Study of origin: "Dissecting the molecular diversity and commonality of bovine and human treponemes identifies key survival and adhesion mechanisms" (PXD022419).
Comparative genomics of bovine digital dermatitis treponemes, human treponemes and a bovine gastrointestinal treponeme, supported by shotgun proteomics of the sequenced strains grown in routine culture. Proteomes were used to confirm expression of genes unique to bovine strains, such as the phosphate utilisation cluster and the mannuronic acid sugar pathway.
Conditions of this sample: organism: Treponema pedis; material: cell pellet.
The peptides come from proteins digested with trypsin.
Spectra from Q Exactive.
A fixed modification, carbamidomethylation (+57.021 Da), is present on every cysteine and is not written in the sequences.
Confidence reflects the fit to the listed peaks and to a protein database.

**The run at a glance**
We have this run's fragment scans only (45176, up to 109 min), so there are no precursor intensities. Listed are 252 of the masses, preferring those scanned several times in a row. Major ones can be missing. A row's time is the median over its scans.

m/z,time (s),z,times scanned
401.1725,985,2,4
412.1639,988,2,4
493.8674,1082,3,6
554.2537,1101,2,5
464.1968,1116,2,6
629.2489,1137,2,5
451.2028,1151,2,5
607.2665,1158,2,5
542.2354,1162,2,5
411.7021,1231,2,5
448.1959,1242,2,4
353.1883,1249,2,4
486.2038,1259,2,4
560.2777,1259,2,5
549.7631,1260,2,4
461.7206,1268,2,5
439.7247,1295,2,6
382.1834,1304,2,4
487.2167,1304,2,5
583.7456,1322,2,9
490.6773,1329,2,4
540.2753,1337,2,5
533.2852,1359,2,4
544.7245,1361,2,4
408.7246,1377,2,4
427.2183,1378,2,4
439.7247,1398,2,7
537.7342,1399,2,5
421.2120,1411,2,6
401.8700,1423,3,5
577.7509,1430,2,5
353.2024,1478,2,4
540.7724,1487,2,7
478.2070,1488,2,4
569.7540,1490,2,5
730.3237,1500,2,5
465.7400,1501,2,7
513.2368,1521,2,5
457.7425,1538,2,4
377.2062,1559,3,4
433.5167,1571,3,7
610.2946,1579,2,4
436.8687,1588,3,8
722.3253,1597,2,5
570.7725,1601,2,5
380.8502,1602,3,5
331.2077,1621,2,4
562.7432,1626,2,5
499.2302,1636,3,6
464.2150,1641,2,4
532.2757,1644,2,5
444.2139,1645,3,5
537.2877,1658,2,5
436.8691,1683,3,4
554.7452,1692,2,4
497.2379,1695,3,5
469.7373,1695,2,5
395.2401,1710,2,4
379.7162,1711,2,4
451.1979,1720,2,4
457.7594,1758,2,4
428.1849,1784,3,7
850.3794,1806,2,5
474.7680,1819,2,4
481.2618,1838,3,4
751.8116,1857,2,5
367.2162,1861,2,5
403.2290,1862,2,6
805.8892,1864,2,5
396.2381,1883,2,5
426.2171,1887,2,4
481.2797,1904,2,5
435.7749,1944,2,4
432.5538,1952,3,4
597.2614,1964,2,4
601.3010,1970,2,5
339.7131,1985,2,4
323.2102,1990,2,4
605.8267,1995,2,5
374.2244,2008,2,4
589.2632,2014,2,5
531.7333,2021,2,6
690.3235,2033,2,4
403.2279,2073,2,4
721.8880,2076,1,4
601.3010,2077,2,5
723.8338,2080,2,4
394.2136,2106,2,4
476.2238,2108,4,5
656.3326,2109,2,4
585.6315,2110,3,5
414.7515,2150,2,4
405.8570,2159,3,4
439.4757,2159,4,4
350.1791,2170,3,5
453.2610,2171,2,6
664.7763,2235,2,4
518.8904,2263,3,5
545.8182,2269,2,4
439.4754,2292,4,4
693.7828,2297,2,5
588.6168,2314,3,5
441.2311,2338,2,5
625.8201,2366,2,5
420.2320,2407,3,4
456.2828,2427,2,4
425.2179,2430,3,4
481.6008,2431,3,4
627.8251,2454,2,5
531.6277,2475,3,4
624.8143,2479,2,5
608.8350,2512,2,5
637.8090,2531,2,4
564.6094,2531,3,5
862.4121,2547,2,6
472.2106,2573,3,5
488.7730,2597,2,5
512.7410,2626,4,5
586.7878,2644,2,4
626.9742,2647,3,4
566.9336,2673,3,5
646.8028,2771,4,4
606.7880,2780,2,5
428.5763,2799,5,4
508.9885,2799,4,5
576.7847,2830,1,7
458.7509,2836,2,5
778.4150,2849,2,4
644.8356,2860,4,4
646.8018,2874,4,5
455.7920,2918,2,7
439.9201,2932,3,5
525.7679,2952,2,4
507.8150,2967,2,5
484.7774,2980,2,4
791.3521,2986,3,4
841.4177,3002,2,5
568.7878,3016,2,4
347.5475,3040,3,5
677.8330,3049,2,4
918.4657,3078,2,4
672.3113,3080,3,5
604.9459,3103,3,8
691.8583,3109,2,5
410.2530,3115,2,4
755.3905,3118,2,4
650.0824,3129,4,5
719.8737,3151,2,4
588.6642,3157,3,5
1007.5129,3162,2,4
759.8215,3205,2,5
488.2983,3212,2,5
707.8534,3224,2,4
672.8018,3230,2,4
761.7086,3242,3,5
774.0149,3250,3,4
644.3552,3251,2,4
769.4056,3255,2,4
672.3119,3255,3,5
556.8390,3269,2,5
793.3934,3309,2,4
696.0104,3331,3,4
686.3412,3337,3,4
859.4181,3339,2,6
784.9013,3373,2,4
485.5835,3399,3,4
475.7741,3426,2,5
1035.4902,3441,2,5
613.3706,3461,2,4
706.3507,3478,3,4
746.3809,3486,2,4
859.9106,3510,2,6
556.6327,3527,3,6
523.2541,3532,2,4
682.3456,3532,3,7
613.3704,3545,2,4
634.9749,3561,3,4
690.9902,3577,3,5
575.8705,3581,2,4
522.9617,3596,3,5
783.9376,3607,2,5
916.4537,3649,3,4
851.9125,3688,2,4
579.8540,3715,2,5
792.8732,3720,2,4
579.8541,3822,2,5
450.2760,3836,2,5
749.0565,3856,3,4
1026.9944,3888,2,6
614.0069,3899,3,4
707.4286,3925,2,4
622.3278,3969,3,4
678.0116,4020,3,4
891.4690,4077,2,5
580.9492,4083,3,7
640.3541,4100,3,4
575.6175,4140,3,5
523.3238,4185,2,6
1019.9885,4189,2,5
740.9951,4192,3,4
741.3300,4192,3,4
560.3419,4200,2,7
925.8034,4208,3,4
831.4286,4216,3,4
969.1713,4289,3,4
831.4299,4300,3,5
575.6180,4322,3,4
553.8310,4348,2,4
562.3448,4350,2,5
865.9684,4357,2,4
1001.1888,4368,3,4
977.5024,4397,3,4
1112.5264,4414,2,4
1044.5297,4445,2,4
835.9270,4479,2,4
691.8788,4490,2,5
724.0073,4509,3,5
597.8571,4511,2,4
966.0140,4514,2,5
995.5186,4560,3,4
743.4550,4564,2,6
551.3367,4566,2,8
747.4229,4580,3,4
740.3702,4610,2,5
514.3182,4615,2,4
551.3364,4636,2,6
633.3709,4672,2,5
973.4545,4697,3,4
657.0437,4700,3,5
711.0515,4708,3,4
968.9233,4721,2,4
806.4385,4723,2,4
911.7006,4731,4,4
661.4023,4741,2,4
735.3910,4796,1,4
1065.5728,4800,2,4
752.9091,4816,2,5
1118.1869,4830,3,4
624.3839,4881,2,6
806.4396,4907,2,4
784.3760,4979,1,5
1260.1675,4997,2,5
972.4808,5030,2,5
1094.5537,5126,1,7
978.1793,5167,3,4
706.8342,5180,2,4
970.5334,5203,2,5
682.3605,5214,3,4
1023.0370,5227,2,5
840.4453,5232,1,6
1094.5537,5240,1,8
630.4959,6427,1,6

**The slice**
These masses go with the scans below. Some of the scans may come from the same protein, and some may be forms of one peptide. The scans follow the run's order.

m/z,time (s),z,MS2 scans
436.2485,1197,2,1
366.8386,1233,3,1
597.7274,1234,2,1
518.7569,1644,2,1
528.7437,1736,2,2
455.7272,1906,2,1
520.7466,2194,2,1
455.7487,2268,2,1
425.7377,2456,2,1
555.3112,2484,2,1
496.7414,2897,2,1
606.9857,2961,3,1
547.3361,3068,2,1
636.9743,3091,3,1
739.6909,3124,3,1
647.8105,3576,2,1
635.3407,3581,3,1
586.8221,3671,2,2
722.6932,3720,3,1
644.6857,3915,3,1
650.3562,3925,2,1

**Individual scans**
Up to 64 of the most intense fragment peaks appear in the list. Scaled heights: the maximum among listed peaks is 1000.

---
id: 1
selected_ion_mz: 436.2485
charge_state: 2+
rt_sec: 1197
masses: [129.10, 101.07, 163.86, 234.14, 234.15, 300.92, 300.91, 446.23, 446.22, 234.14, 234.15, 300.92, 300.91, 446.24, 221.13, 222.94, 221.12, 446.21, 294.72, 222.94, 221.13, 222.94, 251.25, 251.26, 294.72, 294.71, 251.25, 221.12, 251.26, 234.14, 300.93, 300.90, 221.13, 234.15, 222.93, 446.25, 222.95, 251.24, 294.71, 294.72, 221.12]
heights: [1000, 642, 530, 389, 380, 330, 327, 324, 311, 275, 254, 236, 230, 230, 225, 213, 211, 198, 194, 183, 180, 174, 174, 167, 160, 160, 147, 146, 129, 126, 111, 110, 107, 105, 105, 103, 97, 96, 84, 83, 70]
Call: KPSLPDSK (fairly confident, 90%)
Peaks accounted for:
y1-H2O: 129.10
y2: 234.14
y4: 446.22

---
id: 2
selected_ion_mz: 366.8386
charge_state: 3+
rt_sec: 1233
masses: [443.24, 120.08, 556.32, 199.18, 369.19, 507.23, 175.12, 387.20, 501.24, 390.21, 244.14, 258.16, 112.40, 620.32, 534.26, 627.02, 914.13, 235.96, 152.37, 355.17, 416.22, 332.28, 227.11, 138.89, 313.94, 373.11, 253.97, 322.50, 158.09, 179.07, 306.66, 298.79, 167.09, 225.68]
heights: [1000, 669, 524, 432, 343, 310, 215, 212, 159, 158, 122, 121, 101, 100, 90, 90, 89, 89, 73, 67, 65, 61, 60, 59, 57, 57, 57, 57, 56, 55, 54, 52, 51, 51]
Call: SREQFEM(+15.99)R (fairly confident, 90%)
Peaks accounted for:
immonium F: 120.08
y1-NH3: 158.09
y1: 175.12
b2-NH3: 227.11
b2: 244.14
y2-CH4SO: 258.16
b3-H2O: 355.17
y3-CH4SO: 387.20
b4: 501.24

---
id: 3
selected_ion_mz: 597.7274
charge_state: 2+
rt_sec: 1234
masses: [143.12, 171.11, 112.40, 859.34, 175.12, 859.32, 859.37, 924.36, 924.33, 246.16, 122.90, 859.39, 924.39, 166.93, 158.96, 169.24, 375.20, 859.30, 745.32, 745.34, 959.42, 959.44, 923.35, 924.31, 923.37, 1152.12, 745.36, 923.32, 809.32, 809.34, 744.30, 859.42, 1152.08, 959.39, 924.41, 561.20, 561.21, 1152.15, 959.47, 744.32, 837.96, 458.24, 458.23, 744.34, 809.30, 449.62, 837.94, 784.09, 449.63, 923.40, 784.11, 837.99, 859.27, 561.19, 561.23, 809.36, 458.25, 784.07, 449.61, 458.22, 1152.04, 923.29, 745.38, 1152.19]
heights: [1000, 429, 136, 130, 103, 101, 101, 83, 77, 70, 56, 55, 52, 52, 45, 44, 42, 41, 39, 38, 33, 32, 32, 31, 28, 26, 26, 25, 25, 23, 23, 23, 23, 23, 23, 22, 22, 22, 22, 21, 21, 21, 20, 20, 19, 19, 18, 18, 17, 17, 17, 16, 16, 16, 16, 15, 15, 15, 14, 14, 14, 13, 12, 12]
Call: unidentified

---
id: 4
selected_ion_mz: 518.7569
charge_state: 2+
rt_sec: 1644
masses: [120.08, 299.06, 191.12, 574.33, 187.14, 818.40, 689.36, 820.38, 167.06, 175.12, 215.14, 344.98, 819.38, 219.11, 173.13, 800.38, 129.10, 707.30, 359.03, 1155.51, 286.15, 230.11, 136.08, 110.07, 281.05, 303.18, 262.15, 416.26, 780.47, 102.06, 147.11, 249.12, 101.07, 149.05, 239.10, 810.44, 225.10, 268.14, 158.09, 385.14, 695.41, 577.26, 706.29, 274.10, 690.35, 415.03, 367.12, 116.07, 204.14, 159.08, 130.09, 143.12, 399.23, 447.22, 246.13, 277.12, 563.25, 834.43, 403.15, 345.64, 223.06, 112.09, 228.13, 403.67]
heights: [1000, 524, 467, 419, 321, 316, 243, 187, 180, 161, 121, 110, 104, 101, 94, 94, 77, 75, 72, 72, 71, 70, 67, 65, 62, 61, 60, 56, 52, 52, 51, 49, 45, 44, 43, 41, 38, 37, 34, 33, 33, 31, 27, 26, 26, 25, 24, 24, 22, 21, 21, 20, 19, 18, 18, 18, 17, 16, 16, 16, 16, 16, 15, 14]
Call: AFEDGTIQR (fairly confident, 95%)
Peaks accounted for:
immonium Q: 101.07
immonium E: 102.06
immonium R-NH3: 112.09
immonium F: 120.08
y1-NH3: 158.09
internal-GT: 159.08
y1: 175.12
internal-TI-CO: 187.14
a2: 191.12
internal-TI: 215.14
b2: 219.11
internal-FE-CO: 249.12
internal-DGT: 274.10
internal-FE: 277.12
y2-NH3: 286.15
y2: 303.18
y3-NH3: 399.23
internal-EDGT: 403.15
y3: 416.26
y5: 574.33
y6: 689.36
y7-H2O: 800.38
y7: 818.40

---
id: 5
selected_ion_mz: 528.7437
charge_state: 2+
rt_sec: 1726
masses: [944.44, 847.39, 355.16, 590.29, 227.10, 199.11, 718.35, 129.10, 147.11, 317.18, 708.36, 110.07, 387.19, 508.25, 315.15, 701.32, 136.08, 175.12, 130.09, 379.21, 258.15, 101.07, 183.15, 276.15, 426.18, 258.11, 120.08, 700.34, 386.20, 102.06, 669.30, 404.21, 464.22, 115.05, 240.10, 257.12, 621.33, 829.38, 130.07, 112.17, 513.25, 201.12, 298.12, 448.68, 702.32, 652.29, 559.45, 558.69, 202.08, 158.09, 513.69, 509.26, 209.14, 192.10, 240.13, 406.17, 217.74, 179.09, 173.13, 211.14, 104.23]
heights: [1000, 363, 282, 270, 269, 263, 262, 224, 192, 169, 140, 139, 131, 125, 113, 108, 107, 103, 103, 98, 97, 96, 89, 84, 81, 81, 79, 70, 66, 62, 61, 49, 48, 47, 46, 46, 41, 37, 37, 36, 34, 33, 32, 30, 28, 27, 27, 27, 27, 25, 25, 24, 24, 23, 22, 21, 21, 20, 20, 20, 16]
Call: SNM(+15.99)SIEFGR (fairly confident, 90%)
Peaks accounted for:
immonium E: 102.06
immonium F: 120.08
y1-NH3: 158.09
y1: 175.12
b2: 202.08
y3: 379.21
y4: 508.25
y5: 621.33
y6: 708.36
Probably co-isolated: IPEQWQEK (2+, m/z 529.27): y1 147.11, b2 211.14, y2 276.15, y3 404.21, y4 590.29, y5 718.35, y6 847.39, y7 944.44

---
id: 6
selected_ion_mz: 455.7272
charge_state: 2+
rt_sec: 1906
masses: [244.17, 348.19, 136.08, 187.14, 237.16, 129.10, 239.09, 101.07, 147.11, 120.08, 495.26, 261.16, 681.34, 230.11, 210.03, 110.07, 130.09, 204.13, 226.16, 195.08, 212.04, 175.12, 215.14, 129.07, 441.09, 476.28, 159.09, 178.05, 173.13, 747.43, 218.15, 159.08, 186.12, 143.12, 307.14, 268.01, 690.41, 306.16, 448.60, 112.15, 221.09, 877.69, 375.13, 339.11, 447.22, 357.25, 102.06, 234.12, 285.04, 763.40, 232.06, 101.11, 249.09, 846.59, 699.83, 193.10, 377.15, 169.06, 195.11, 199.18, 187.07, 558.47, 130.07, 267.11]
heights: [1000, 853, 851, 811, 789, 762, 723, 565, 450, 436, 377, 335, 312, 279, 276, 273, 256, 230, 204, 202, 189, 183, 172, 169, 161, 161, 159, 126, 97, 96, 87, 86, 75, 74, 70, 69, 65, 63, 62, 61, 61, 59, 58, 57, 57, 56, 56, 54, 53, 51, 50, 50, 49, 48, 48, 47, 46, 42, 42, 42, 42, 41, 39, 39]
Call: TQWFSGGK (confident, 99%)
Peaks accounted for:
immonium K: 101.11
immonium F: 120.08
y1-H2O: 129.10
y1-NH3: 130.09
y1: 147.11
immonium W: 159.09
y2-H2O: 186.12
y2: 204.13
b2: 230.11
y3: 261.16
y4: 348.19
y5: 495.26
y6: 681.34

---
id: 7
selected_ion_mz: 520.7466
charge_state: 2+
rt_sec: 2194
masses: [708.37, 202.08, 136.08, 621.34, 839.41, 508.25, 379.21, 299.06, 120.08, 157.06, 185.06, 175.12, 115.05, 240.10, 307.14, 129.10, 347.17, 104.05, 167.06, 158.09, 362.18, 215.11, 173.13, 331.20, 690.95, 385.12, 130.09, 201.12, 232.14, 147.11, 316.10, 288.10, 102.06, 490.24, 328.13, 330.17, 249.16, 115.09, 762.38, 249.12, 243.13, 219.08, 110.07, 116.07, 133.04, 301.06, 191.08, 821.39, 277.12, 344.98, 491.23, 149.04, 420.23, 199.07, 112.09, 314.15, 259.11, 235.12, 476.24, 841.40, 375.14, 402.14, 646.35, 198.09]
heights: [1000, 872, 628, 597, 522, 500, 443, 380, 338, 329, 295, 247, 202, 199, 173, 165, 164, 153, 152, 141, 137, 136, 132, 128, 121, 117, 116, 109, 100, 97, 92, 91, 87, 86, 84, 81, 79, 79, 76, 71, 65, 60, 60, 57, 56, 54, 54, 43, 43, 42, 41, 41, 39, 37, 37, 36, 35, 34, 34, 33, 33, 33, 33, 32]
Against scan 5, this peptide measures about 15.99 Da lighter. Recurring here: scan 5's b2, y1, y3, y4, y5 and y6.
Call: SNMSIEFGR (confident, 99%)
Peaks accounted for:
immonium E: 102.06
immonium M: 104.05
immonium R-NH3: 112.09
immonium F: 120.08
y1-NH3: 158.09
internal-SI-CO: 173.13
y1: 175.12
b2-NH3: 185.06
internal-MS-CO: 191.08
internal-SI: 201.12
b2: 202.08
y2-NH3: 215.11
internal-MS: 219.08
y2: 232.14
internal-IE: 243.13
internal-EF-CO: 249.12
internal-EF-H2O: 259.11
internal-EF: 277.12
b3-NH3: 316.10
internal-SIE: 330.17
y3-NH3: 362.18
y3: 379.21
b4-H2O: 402.14
y4-H2O: 490.24
y4-NH3: 491.23
y4: 508.25
y5: 621.34
y6: 708.37
y7-H2O: 821.39
y7: 839.41

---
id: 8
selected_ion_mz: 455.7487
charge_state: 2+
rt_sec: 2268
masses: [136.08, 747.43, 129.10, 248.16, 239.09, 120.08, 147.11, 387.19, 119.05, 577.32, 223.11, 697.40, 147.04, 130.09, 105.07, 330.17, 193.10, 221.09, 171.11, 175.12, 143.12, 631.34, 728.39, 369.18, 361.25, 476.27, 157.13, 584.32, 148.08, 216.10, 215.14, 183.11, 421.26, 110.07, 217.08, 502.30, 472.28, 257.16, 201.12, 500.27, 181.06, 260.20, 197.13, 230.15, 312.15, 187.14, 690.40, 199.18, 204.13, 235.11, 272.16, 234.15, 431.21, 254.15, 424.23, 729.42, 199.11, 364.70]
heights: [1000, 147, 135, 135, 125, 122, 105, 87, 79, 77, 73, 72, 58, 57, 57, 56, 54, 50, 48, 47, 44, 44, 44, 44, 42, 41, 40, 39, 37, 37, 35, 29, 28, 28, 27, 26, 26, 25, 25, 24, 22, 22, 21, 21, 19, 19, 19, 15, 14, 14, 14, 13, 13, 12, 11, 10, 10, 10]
Call: YGLTDITK (confident, 99%)
Peaks accounted for:
y1-H2O: 129.10
y1-NH3: 130.09
immonium Y: 136.08
internal-GL-CO: 143.12
y1: 147.11
internal-GL: 171.11
internal-LT-CO: 187.14
a2: 193.10
internal-LT-H2O: 197.13
internal-LT: 215.14
internal-TD: 217.08
b2: 221.09
y2-H2O: 230.15
y2: 248.16
internal-GLT-H2O: 254.15
internal-GLT: 272.16
internal-LTD-H2O: 312.15
internal-LTD: 330.17
y3: 361.25
internal-GLTD: 387.19
internal-TDIT: 431.21
y4: 476.27
y5: 577.32
y6: 690.40
y7-H2O: 729.42
y7: 747.43

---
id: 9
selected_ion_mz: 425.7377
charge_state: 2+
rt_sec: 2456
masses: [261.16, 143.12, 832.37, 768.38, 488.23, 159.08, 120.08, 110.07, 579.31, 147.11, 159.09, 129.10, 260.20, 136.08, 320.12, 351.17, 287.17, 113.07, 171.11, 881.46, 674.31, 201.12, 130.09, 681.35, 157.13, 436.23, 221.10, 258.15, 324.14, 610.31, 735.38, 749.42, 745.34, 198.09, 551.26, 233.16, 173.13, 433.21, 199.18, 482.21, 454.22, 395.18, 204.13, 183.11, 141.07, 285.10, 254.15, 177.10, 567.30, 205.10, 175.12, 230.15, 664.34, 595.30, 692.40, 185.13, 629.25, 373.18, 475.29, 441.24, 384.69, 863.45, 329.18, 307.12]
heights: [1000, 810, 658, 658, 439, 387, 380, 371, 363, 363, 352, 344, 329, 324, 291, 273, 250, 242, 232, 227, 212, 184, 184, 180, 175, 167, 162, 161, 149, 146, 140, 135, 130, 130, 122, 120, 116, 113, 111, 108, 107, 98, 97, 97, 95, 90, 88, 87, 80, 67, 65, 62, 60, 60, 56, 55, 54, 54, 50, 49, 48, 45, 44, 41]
Call: TGIGFDIK (confident, 99%)
Peaks accounted for:
immonium F: 120.08
y1-H2O: 129.10
y1-NH3: 130.09
b2-H2O: 141.07
y1: 147.11
b2: 159.08
b3-H2O: 254.15
y2: 260.20
b4: 329.18
y5: 579.31
y6: 692.40
y7: 749.42
Probably co-isolated: ASGILSAWHM(+15.99)GK (3+, m/z 425.22): y2 204.13, y3 351.17, y4 488.23, y5 674.31, y6 745.34, y7 832.37

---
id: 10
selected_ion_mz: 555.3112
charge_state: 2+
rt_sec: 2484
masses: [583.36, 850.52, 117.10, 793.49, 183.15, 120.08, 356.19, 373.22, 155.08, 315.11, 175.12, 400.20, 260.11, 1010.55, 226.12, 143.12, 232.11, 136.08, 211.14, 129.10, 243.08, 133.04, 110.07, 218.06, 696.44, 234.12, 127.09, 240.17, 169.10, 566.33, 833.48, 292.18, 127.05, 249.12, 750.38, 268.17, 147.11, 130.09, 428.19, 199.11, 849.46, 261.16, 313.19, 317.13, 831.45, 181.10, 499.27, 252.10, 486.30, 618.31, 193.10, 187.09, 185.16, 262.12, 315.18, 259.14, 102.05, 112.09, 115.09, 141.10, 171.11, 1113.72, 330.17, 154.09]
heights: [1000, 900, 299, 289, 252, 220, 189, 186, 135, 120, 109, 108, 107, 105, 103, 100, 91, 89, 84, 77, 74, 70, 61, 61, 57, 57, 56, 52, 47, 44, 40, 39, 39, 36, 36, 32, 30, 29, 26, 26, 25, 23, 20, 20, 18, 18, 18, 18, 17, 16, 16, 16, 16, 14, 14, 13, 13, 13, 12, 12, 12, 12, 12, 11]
Call: VCGPIPLPTR (confident, 99%)
Peaks accounted for:
immonium R-NH3: 112.09
internal-GP-CO: 127.09
immonium C(cam): 133.04
internal-GP: 155.08
internal-PT-CO: 171.11
y1: 175.12
internal-PT-H2O: 181.10
internal-PI-CO: 183.15
internal-PT: 199.11
internal-PI: 211.14
internal-CG: 218.06
a2: 232.11
y2-NH3: 259.14
b2: 260.11
internal-GPI: 268.17
y5++: 292.18
internal-CGP: 315.11
b3: 317.13
y3-NH3: 356.19
y3: 373.22
internal-CGPI: 428.19
y4: 486.30
y5-NH3: 566.33
y5: 583.36
y6: 696.44
y7: 793.49
y8: 850.52
y9: 1010.55

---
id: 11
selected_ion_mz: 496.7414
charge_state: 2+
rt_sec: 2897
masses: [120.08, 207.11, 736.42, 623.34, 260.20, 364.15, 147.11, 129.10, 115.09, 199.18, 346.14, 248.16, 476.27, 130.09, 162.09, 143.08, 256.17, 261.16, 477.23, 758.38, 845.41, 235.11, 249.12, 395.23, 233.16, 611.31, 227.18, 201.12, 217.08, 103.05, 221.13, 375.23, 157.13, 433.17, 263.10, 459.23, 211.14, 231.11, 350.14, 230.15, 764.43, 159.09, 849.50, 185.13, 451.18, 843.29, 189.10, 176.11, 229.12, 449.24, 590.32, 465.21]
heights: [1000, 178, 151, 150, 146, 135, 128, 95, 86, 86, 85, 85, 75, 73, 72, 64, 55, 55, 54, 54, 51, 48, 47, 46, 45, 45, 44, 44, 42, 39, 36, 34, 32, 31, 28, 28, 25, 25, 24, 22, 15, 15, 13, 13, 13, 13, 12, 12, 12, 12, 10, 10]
Call: FSFDTFTK (confident, 99%)
Peaks accounted for:
immonium F: 120.08
y1-H2O: 129.10
y1-NH3: 130.09
y1: 147.11
a2: 207.11
internal-DT: 217.08
internal-TF-CO: 221.13
y2-H2O: 230.15
internal-TF-H2O: 231.11
b2: 235.11
y2: 248.16
internal-TF: 249.12
internal-FD: 263.10
internal-FDT-H2O: 346.14
internal-SFD: 350.14
internal-FDT: 364.15
y3: 395.23
internal-SFDT: 451.18
y5: 611.31
y6: 758.38
y7: 845.41
Probably co-isolated: AAILFTDIK (2+, m/z 496.30): b2 143.08, b3 256.17, y2 260.20, y3 375.23, y4 476.27, y5 623.34, y6 736.42

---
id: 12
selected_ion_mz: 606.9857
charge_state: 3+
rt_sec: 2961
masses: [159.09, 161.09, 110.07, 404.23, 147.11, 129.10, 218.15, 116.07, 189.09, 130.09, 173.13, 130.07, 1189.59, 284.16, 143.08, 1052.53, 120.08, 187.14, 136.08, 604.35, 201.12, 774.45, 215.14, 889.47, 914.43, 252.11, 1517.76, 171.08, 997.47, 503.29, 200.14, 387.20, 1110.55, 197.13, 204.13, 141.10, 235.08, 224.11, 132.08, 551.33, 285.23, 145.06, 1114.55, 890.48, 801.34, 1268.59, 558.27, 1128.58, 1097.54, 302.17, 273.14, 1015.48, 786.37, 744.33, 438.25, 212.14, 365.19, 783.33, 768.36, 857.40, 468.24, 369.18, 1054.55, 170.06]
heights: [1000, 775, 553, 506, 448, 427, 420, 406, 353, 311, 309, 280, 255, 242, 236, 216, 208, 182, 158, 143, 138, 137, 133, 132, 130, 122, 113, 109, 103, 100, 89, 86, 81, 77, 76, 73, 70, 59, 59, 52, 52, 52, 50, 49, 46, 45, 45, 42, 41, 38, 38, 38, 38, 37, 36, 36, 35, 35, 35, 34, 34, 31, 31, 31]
Call: TSLTLNHYDGITVWAK (confident, 99%)
Peaks accounted for:
immonium H: 110.07
y1-H2O: 129.10
y1-NH3: 130.09
immonium Y: 136.08
y1: 147.11
immonium W: 159.09
a2: 161.09
b2-H2O: 171.08
internal-LT-CO: 187.14
b2: 189.09
internal-LT-H2O: 197.13
y2-H2O: 200.14
y2-NH3: 201.12
internal-LT: 215.14
y2: 218.15
internal-NH-CO: 224.11
internal-NH: 252.11
b3-H2O: 284.16
b3: 302.17
internal-LNH: 365.19
y3-NH3: 387.20
y3: 404.23
y4: 503.29
y5: 604.35
y7: 774.45
y8: 889.47
y9: 1052.53
y10: 1189.59
y13: 1517.76

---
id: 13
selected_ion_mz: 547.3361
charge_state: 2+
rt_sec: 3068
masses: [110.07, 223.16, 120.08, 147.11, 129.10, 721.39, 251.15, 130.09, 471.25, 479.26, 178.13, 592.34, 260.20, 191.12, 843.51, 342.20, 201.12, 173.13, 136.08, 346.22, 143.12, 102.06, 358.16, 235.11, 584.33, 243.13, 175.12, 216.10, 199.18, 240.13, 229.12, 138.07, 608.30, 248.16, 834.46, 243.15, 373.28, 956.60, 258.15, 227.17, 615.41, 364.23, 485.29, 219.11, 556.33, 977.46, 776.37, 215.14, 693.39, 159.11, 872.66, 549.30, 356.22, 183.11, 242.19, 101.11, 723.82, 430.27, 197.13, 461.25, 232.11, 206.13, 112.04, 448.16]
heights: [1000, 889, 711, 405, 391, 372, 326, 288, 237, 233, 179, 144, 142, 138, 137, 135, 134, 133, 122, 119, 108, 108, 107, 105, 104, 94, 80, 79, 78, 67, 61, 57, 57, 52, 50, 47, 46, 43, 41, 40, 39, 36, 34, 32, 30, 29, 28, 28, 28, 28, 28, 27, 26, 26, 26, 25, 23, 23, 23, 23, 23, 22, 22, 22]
Call: HILDIELLK (confident, 99%)
Peaks accounted for:
immonium K: 101.11
immonium E: 102.06
immonium H: 110.07
y1-H2O: 129.10
y1-NH3: 130.09
y1: 147.11
internal-IL-CO: 199.18
internal-LD-CO: 201.12
internal-IE-CO: 215.14
a2: 223.16
internal-IL: 227.17
internal-LD: 229.12
b4++: 240.13
y2-H2O: 242.19
internal-IE: 243.13
y4-NH3++: 243.15
b2: 251.15
y2: 260.20
internal-ILD: 342.20
b3-H2O: 346.22
internal-IEL: 356.22
internal-DIE: 358.16
b3: 364.23
y3: 373.28
b4-H2O: 461.25
internal-LDIE: 471.25
b4: 479.26
y4-NH3: 485.29
b5: 592.34
y5: 615.41
a6: 693.39
b6: 721.39
b7: 834.46
y7: 843.51
y8: 956.60

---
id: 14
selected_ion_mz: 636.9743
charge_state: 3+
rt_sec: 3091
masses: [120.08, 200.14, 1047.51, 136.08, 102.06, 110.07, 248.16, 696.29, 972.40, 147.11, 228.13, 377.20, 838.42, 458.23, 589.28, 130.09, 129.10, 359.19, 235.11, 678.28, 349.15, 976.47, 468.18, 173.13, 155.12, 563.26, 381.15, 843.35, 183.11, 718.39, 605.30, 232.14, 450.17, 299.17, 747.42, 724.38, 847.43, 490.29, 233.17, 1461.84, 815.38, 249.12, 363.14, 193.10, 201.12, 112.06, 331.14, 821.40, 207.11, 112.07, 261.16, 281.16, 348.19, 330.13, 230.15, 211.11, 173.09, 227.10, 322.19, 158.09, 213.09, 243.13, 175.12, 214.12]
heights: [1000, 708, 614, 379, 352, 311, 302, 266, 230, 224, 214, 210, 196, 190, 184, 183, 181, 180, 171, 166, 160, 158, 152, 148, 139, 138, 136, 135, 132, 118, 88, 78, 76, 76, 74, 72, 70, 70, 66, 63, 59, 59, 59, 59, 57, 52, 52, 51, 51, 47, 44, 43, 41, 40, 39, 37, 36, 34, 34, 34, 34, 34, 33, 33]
Call: ENHSIDFEVNSFIETK (confident, 99%)
Peaks accounted for:
a1: 102.06
immonium H: 110.07
immonium F: 120.08
y1-H2O: 129.10
y1-NH3: 130.09
y1: 147.11
internal-SI-CO: 173.13
internal-SI-H2O: 183.11
internal-SI: 201.12
internal-SF-CO: 207.11
internal-VN: 214.12
y2-H2O: 230.15
internal-FI-CO: 233.17
internal-SF: 235.11
internal-IE: 243.13
y2: 248.16
internal-FI: 261.16
internal-NSF-H2O: 331.14
internal-SFI: 348.19
internal-NSF: 349.15
y3-H2O: 359.19
b3-H2O: 363.14
y3: 377.20
b3: 381.15
b4-H2O: 450.17
b4: 468.18
y4: 490.29
b5-H2O: 563.26
b6-H2O: 678.28
b6: 696.29
y6: 724.38
y7-NH3: 821.40
y7: 838.42
b7: 843.35
b8: 972.40

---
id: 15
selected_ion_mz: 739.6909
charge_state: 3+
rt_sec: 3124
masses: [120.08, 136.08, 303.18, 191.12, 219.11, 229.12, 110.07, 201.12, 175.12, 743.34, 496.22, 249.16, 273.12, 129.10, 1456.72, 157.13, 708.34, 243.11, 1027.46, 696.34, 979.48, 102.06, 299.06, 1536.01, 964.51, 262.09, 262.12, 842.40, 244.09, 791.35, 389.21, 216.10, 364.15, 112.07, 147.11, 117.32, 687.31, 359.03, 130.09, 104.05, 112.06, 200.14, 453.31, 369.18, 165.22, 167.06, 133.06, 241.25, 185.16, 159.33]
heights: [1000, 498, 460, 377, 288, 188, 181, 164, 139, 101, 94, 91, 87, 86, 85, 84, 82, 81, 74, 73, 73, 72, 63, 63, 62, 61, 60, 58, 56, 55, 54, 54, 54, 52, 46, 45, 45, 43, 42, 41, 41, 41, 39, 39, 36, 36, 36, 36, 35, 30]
Call: unassigned

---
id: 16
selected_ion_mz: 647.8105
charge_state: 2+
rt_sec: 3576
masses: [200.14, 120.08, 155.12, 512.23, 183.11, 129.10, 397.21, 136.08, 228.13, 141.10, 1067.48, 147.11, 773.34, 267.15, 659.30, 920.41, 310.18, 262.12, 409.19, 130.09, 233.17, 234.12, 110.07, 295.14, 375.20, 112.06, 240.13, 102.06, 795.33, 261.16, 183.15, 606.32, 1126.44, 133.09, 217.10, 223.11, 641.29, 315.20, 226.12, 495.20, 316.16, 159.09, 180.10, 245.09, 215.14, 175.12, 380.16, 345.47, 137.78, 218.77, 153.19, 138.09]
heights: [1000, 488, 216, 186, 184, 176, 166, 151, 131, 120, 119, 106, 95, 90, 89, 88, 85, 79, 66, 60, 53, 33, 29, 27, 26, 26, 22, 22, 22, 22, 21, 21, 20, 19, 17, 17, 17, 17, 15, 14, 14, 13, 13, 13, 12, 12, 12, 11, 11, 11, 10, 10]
Call: no peptide assigned

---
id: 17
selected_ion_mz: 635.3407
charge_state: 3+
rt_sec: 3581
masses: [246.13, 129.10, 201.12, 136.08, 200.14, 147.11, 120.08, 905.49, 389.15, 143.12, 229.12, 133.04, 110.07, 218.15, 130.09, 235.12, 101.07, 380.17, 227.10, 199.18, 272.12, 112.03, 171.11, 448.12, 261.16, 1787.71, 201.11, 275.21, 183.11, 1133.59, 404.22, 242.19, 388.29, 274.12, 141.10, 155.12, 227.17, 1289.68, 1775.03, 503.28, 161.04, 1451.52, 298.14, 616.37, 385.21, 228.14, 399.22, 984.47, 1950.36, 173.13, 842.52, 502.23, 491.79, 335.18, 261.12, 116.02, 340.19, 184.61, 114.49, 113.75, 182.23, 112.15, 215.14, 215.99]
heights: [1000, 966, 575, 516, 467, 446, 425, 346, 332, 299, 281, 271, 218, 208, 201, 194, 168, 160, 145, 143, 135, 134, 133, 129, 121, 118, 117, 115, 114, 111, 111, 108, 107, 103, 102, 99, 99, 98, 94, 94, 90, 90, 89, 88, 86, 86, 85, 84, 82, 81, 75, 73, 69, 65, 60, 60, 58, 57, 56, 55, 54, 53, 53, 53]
Call: CIDLLGVDISDDTVLKK (confident, 99%)
Peaks accounted for:
y1-H2O: 129.10
y1-NH3: 130.09
a1: 133.04
y1: 147.11
a2: 246.13
internal-GVD: 272.12
b2: 274.12
y2: 275.21
internal-LGVD: 385.21
y3: 388.29
b3: 389.15
internal-DLLG: 399.22
b4: 502.23
y8: 905.49
y10: 1133.59
y12: 1289.68

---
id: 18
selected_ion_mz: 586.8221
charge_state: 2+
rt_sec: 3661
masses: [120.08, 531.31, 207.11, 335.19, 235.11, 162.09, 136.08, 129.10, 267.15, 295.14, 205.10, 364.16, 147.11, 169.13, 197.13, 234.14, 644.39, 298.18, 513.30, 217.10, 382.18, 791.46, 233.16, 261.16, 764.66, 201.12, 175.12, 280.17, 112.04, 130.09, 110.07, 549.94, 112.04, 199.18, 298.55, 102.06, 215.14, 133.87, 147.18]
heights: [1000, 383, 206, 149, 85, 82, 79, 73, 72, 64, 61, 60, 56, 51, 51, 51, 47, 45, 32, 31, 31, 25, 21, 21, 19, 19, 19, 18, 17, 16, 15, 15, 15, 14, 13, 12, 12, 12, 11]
Call: FSFFLPVTSK (confident, 99%)
Peaks accounted for:
immonium F: 120.08
y1-H2O: 129.10
y1-NH3: 130.09
y1: 147.11
internal-PV-CO: 169.13
internal-PV: 197.13
internal-VT: 201.12
a2: 207.11
b2-H2O: 217.10
internal-FL-CO: 233.16
y2: 234.14
b2: 235.11
internal-FL: 261.16
internal-FF-CO: 267.15
internal-PVT-H2O: 280.17
internal-FF: 295.14
internal-PVT: 298.18
y3: 335.19
b3-H2O: 364.16
b3: 382.18
y5-H2O: 513.30
y5: 531.31
y6: 644.39

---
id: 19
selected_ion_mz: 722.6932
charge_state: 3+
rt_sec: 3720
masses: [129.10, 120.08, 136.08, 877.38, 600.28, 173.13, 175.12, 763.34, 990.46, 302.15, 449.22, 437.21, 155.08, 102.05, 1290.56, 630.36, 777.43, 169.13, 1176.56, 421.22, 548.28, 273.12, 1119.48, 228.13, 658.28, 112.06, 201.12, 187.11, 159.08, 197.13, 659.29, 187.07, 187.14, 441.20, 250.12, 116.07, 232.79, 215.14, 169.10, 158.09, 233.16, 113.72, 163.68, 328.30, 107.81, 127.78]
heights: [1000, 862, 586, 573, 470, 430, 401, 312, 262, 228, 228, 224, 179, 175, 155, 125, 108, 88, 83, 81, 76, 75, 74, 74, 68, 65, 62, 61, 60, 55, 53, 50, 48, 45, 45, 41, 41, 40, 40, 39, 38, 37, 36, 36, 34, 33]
Call: SLKPGFFVNGELNYYFDR (confident, 99%)
Peaks accounted for:
immonium E: 102.05
immonium F: 120.08
immonium Y: 136.08
internal-PG: 155.08
y1-NH3: 158.09
internal-GE-CO: 159.08
a2: 173.13
y1: 175.12
internal-GE: 187.07
b2: 201.12
internal-LN: 228.13
y2-NH3: 273.12
internal-PGF: 302.15
y3: 437.21
internal-PGFF: 449.22
internal-PGFFV: 548.28
y4: 600.28
b6: 630.36
y5: 763.34
b7: 777.43
y6: 877.38
y7: 990.46
y10: 1290.56

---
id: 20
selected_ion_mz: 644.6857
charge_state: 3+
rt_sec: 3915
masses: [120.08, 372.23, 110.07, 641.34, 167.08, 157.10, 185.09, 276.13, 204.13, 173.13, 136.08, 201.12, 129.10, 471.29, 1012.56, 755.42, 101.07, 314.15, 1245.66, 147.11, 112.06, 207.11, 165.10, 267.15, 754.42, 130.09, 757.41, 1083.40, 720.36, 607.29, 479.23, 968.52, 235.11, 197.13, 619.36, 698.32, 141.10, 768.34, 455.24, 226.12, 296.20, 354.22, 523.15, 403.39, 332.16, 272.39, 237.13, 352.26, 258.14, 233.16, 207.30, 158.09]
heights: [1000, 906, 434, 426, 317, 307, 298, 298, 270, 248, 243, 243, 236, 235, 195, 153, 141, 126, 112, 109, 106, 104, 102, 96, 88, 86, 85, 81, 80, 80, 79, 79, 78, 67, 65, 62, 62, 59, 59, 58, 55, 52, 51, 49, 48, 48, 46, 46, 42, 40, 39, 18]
Call: LSPSFFQISGLFHVPAGK (fairly confident, 90%)
Peaks accounted for:
immonium Q: 101.07
immonium H: 110.07
immonium F: 120.08
y1-H2O: 129.10
y1-NH3: 130.09
y1: 147.11
internal-SP-CO: 157.10
internal-SP-H2O: 167.08
a2: 173.13
internal-SP: 185.09
internal-VP: 197.13
b2: 201.12
y2: 204.13
internal-SF-CO: 207.11
internal-PAG: 226.12
internal-SF: 235.11
internal-HV: 237.13
y3-NH3: 258.14
internal-FQ: 276.13
internal-PSF-H2O: 314.15
internal-PSF: 332.16
y4-H2O: 354.22
y4: 372.23
y5: 471.29
internal-PSFF: 479.23
internal-PSFFQ: 607.29
y7: 755.42
y10: 1012.56

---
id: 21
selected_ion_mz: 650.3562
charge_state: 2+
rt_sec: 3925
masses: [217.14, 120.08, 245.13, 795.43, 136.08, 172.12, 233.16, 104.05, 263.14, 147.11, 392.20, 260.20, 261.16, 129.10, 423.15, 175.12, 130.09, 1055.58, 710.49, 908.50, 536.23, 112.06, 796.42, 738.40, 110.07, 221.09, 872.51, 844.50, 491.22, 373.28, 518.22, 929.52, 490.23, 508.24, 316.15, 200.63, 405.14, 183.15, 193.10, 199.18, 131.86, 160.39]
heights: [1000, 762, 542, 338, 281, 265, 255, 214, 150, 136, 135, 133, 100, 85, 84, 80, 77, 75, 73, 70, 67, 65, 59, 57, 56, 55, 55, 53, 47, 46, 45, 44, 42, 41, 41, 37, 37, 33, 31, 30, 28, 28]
Call: MLFIGYSDLLK (confident, 99%)
Peaks accounted for:
immonium M: 104.05
immonium F: 120.08
y1-H2O: 129.10
y1-NH3: 130.09
immonium Y: 136.08
y1: 147.11
internal-GY-CO: 193.10
a2: 217.14
internal-GY: 221.09
internal-LF-CO: 233.16
b2: 245.13
y2: 260.20
internal-LF: 261.16
internal-SDL: 316.15
y3: 373.28
b3: 392.20
internal-GYSD: 423.15
y6: 738.40
y7: 795.43
y8: 908.50
y9: 1055.58

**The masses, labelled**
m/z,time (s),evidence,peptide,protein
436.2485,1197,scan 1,KPSLPDSK,Uncharacterized protein (S6A4P2)
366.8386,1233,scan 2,SREQFEM(+15.99)R,rpsJ
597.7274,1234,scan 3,unknown,-
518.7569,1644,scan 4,AFEDGTIQR,C_GCAxxG_C_C family protein (S5ZVC5)
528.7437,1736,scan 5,SNM(+15.99)SIEFGR,Uncharacterized protein (S6A4P2)
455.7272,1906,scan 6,TQWFSGGK,Uncharacterized protein (S6A4P2)
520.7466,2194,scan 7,SNMSIEFGR,Uncharacterized protein (S6A4P2)
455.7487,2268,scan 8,YGLTDITK,Uncharacterized protein (S6A4P2)
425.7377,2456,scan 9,TGIGFDIK,Uncharacterized protein (S6A4P2)
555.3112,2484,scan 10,VCGPIPLPTR,a variant or close relative of rpsJ
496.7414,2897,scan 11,FSFDTFTK,Uncharacterized protein (S6A4P2)
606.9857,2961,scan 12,TSLTLNHYDGITVWAK,Uncharacterized protein (S6A4P2)
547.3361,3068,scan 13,HILDIELLK,Uncharacterized protein (S6A4P2)
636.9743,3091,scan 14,ENHSIDFEVNSFIETK,Uncharacterized protein (S6A4P2)
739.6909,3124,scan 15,unknown,-
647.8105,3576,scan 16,unknown,-
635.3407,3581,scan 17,CIDLLGVDISDDTVLKK,C_GCAxxG_C_C family protein (S5ZVC5)
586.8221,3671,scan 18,FSFFLPVTSK,Uncharacterized protein (S6A4P2)
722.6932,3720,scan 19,SLKPGFFVNGELNYYFDR,Uncharacterized protein (S6A4P2)
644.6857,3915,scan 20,LSPSFFQISGLFHVPAGK,Uncharacterized protein (S6A4P2)
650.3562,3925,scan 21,MLFIGYSDLLK,Uncharacterized protein (S6A4P2)

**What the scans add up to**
- Scans 1, 5, 6, 7, 8, 9, 11, 12, 13, 14, 18, 19, 20 and 21: 13 peptides of Uncharacterized protein (TPE_2137, S6A4P2, Treponema pedis). These scans cover residues 29-60, 96-131, 183-216, 253-270, 279-294 and 300-310 of its 389 residues.
- Scans 2 and 10: 2 peptides of Small ribosomal subunit protein uS10 (rpsJ, A0AA87NUS0, Treponema medium) or of its close relatives.
- Scans 4 and 17: 2 peptides of C_GCAxxG_C_C family protein (TPE_1756, S5ZVC5, Treponema pedis). These scans cover residues 97-122 of its 141 residues.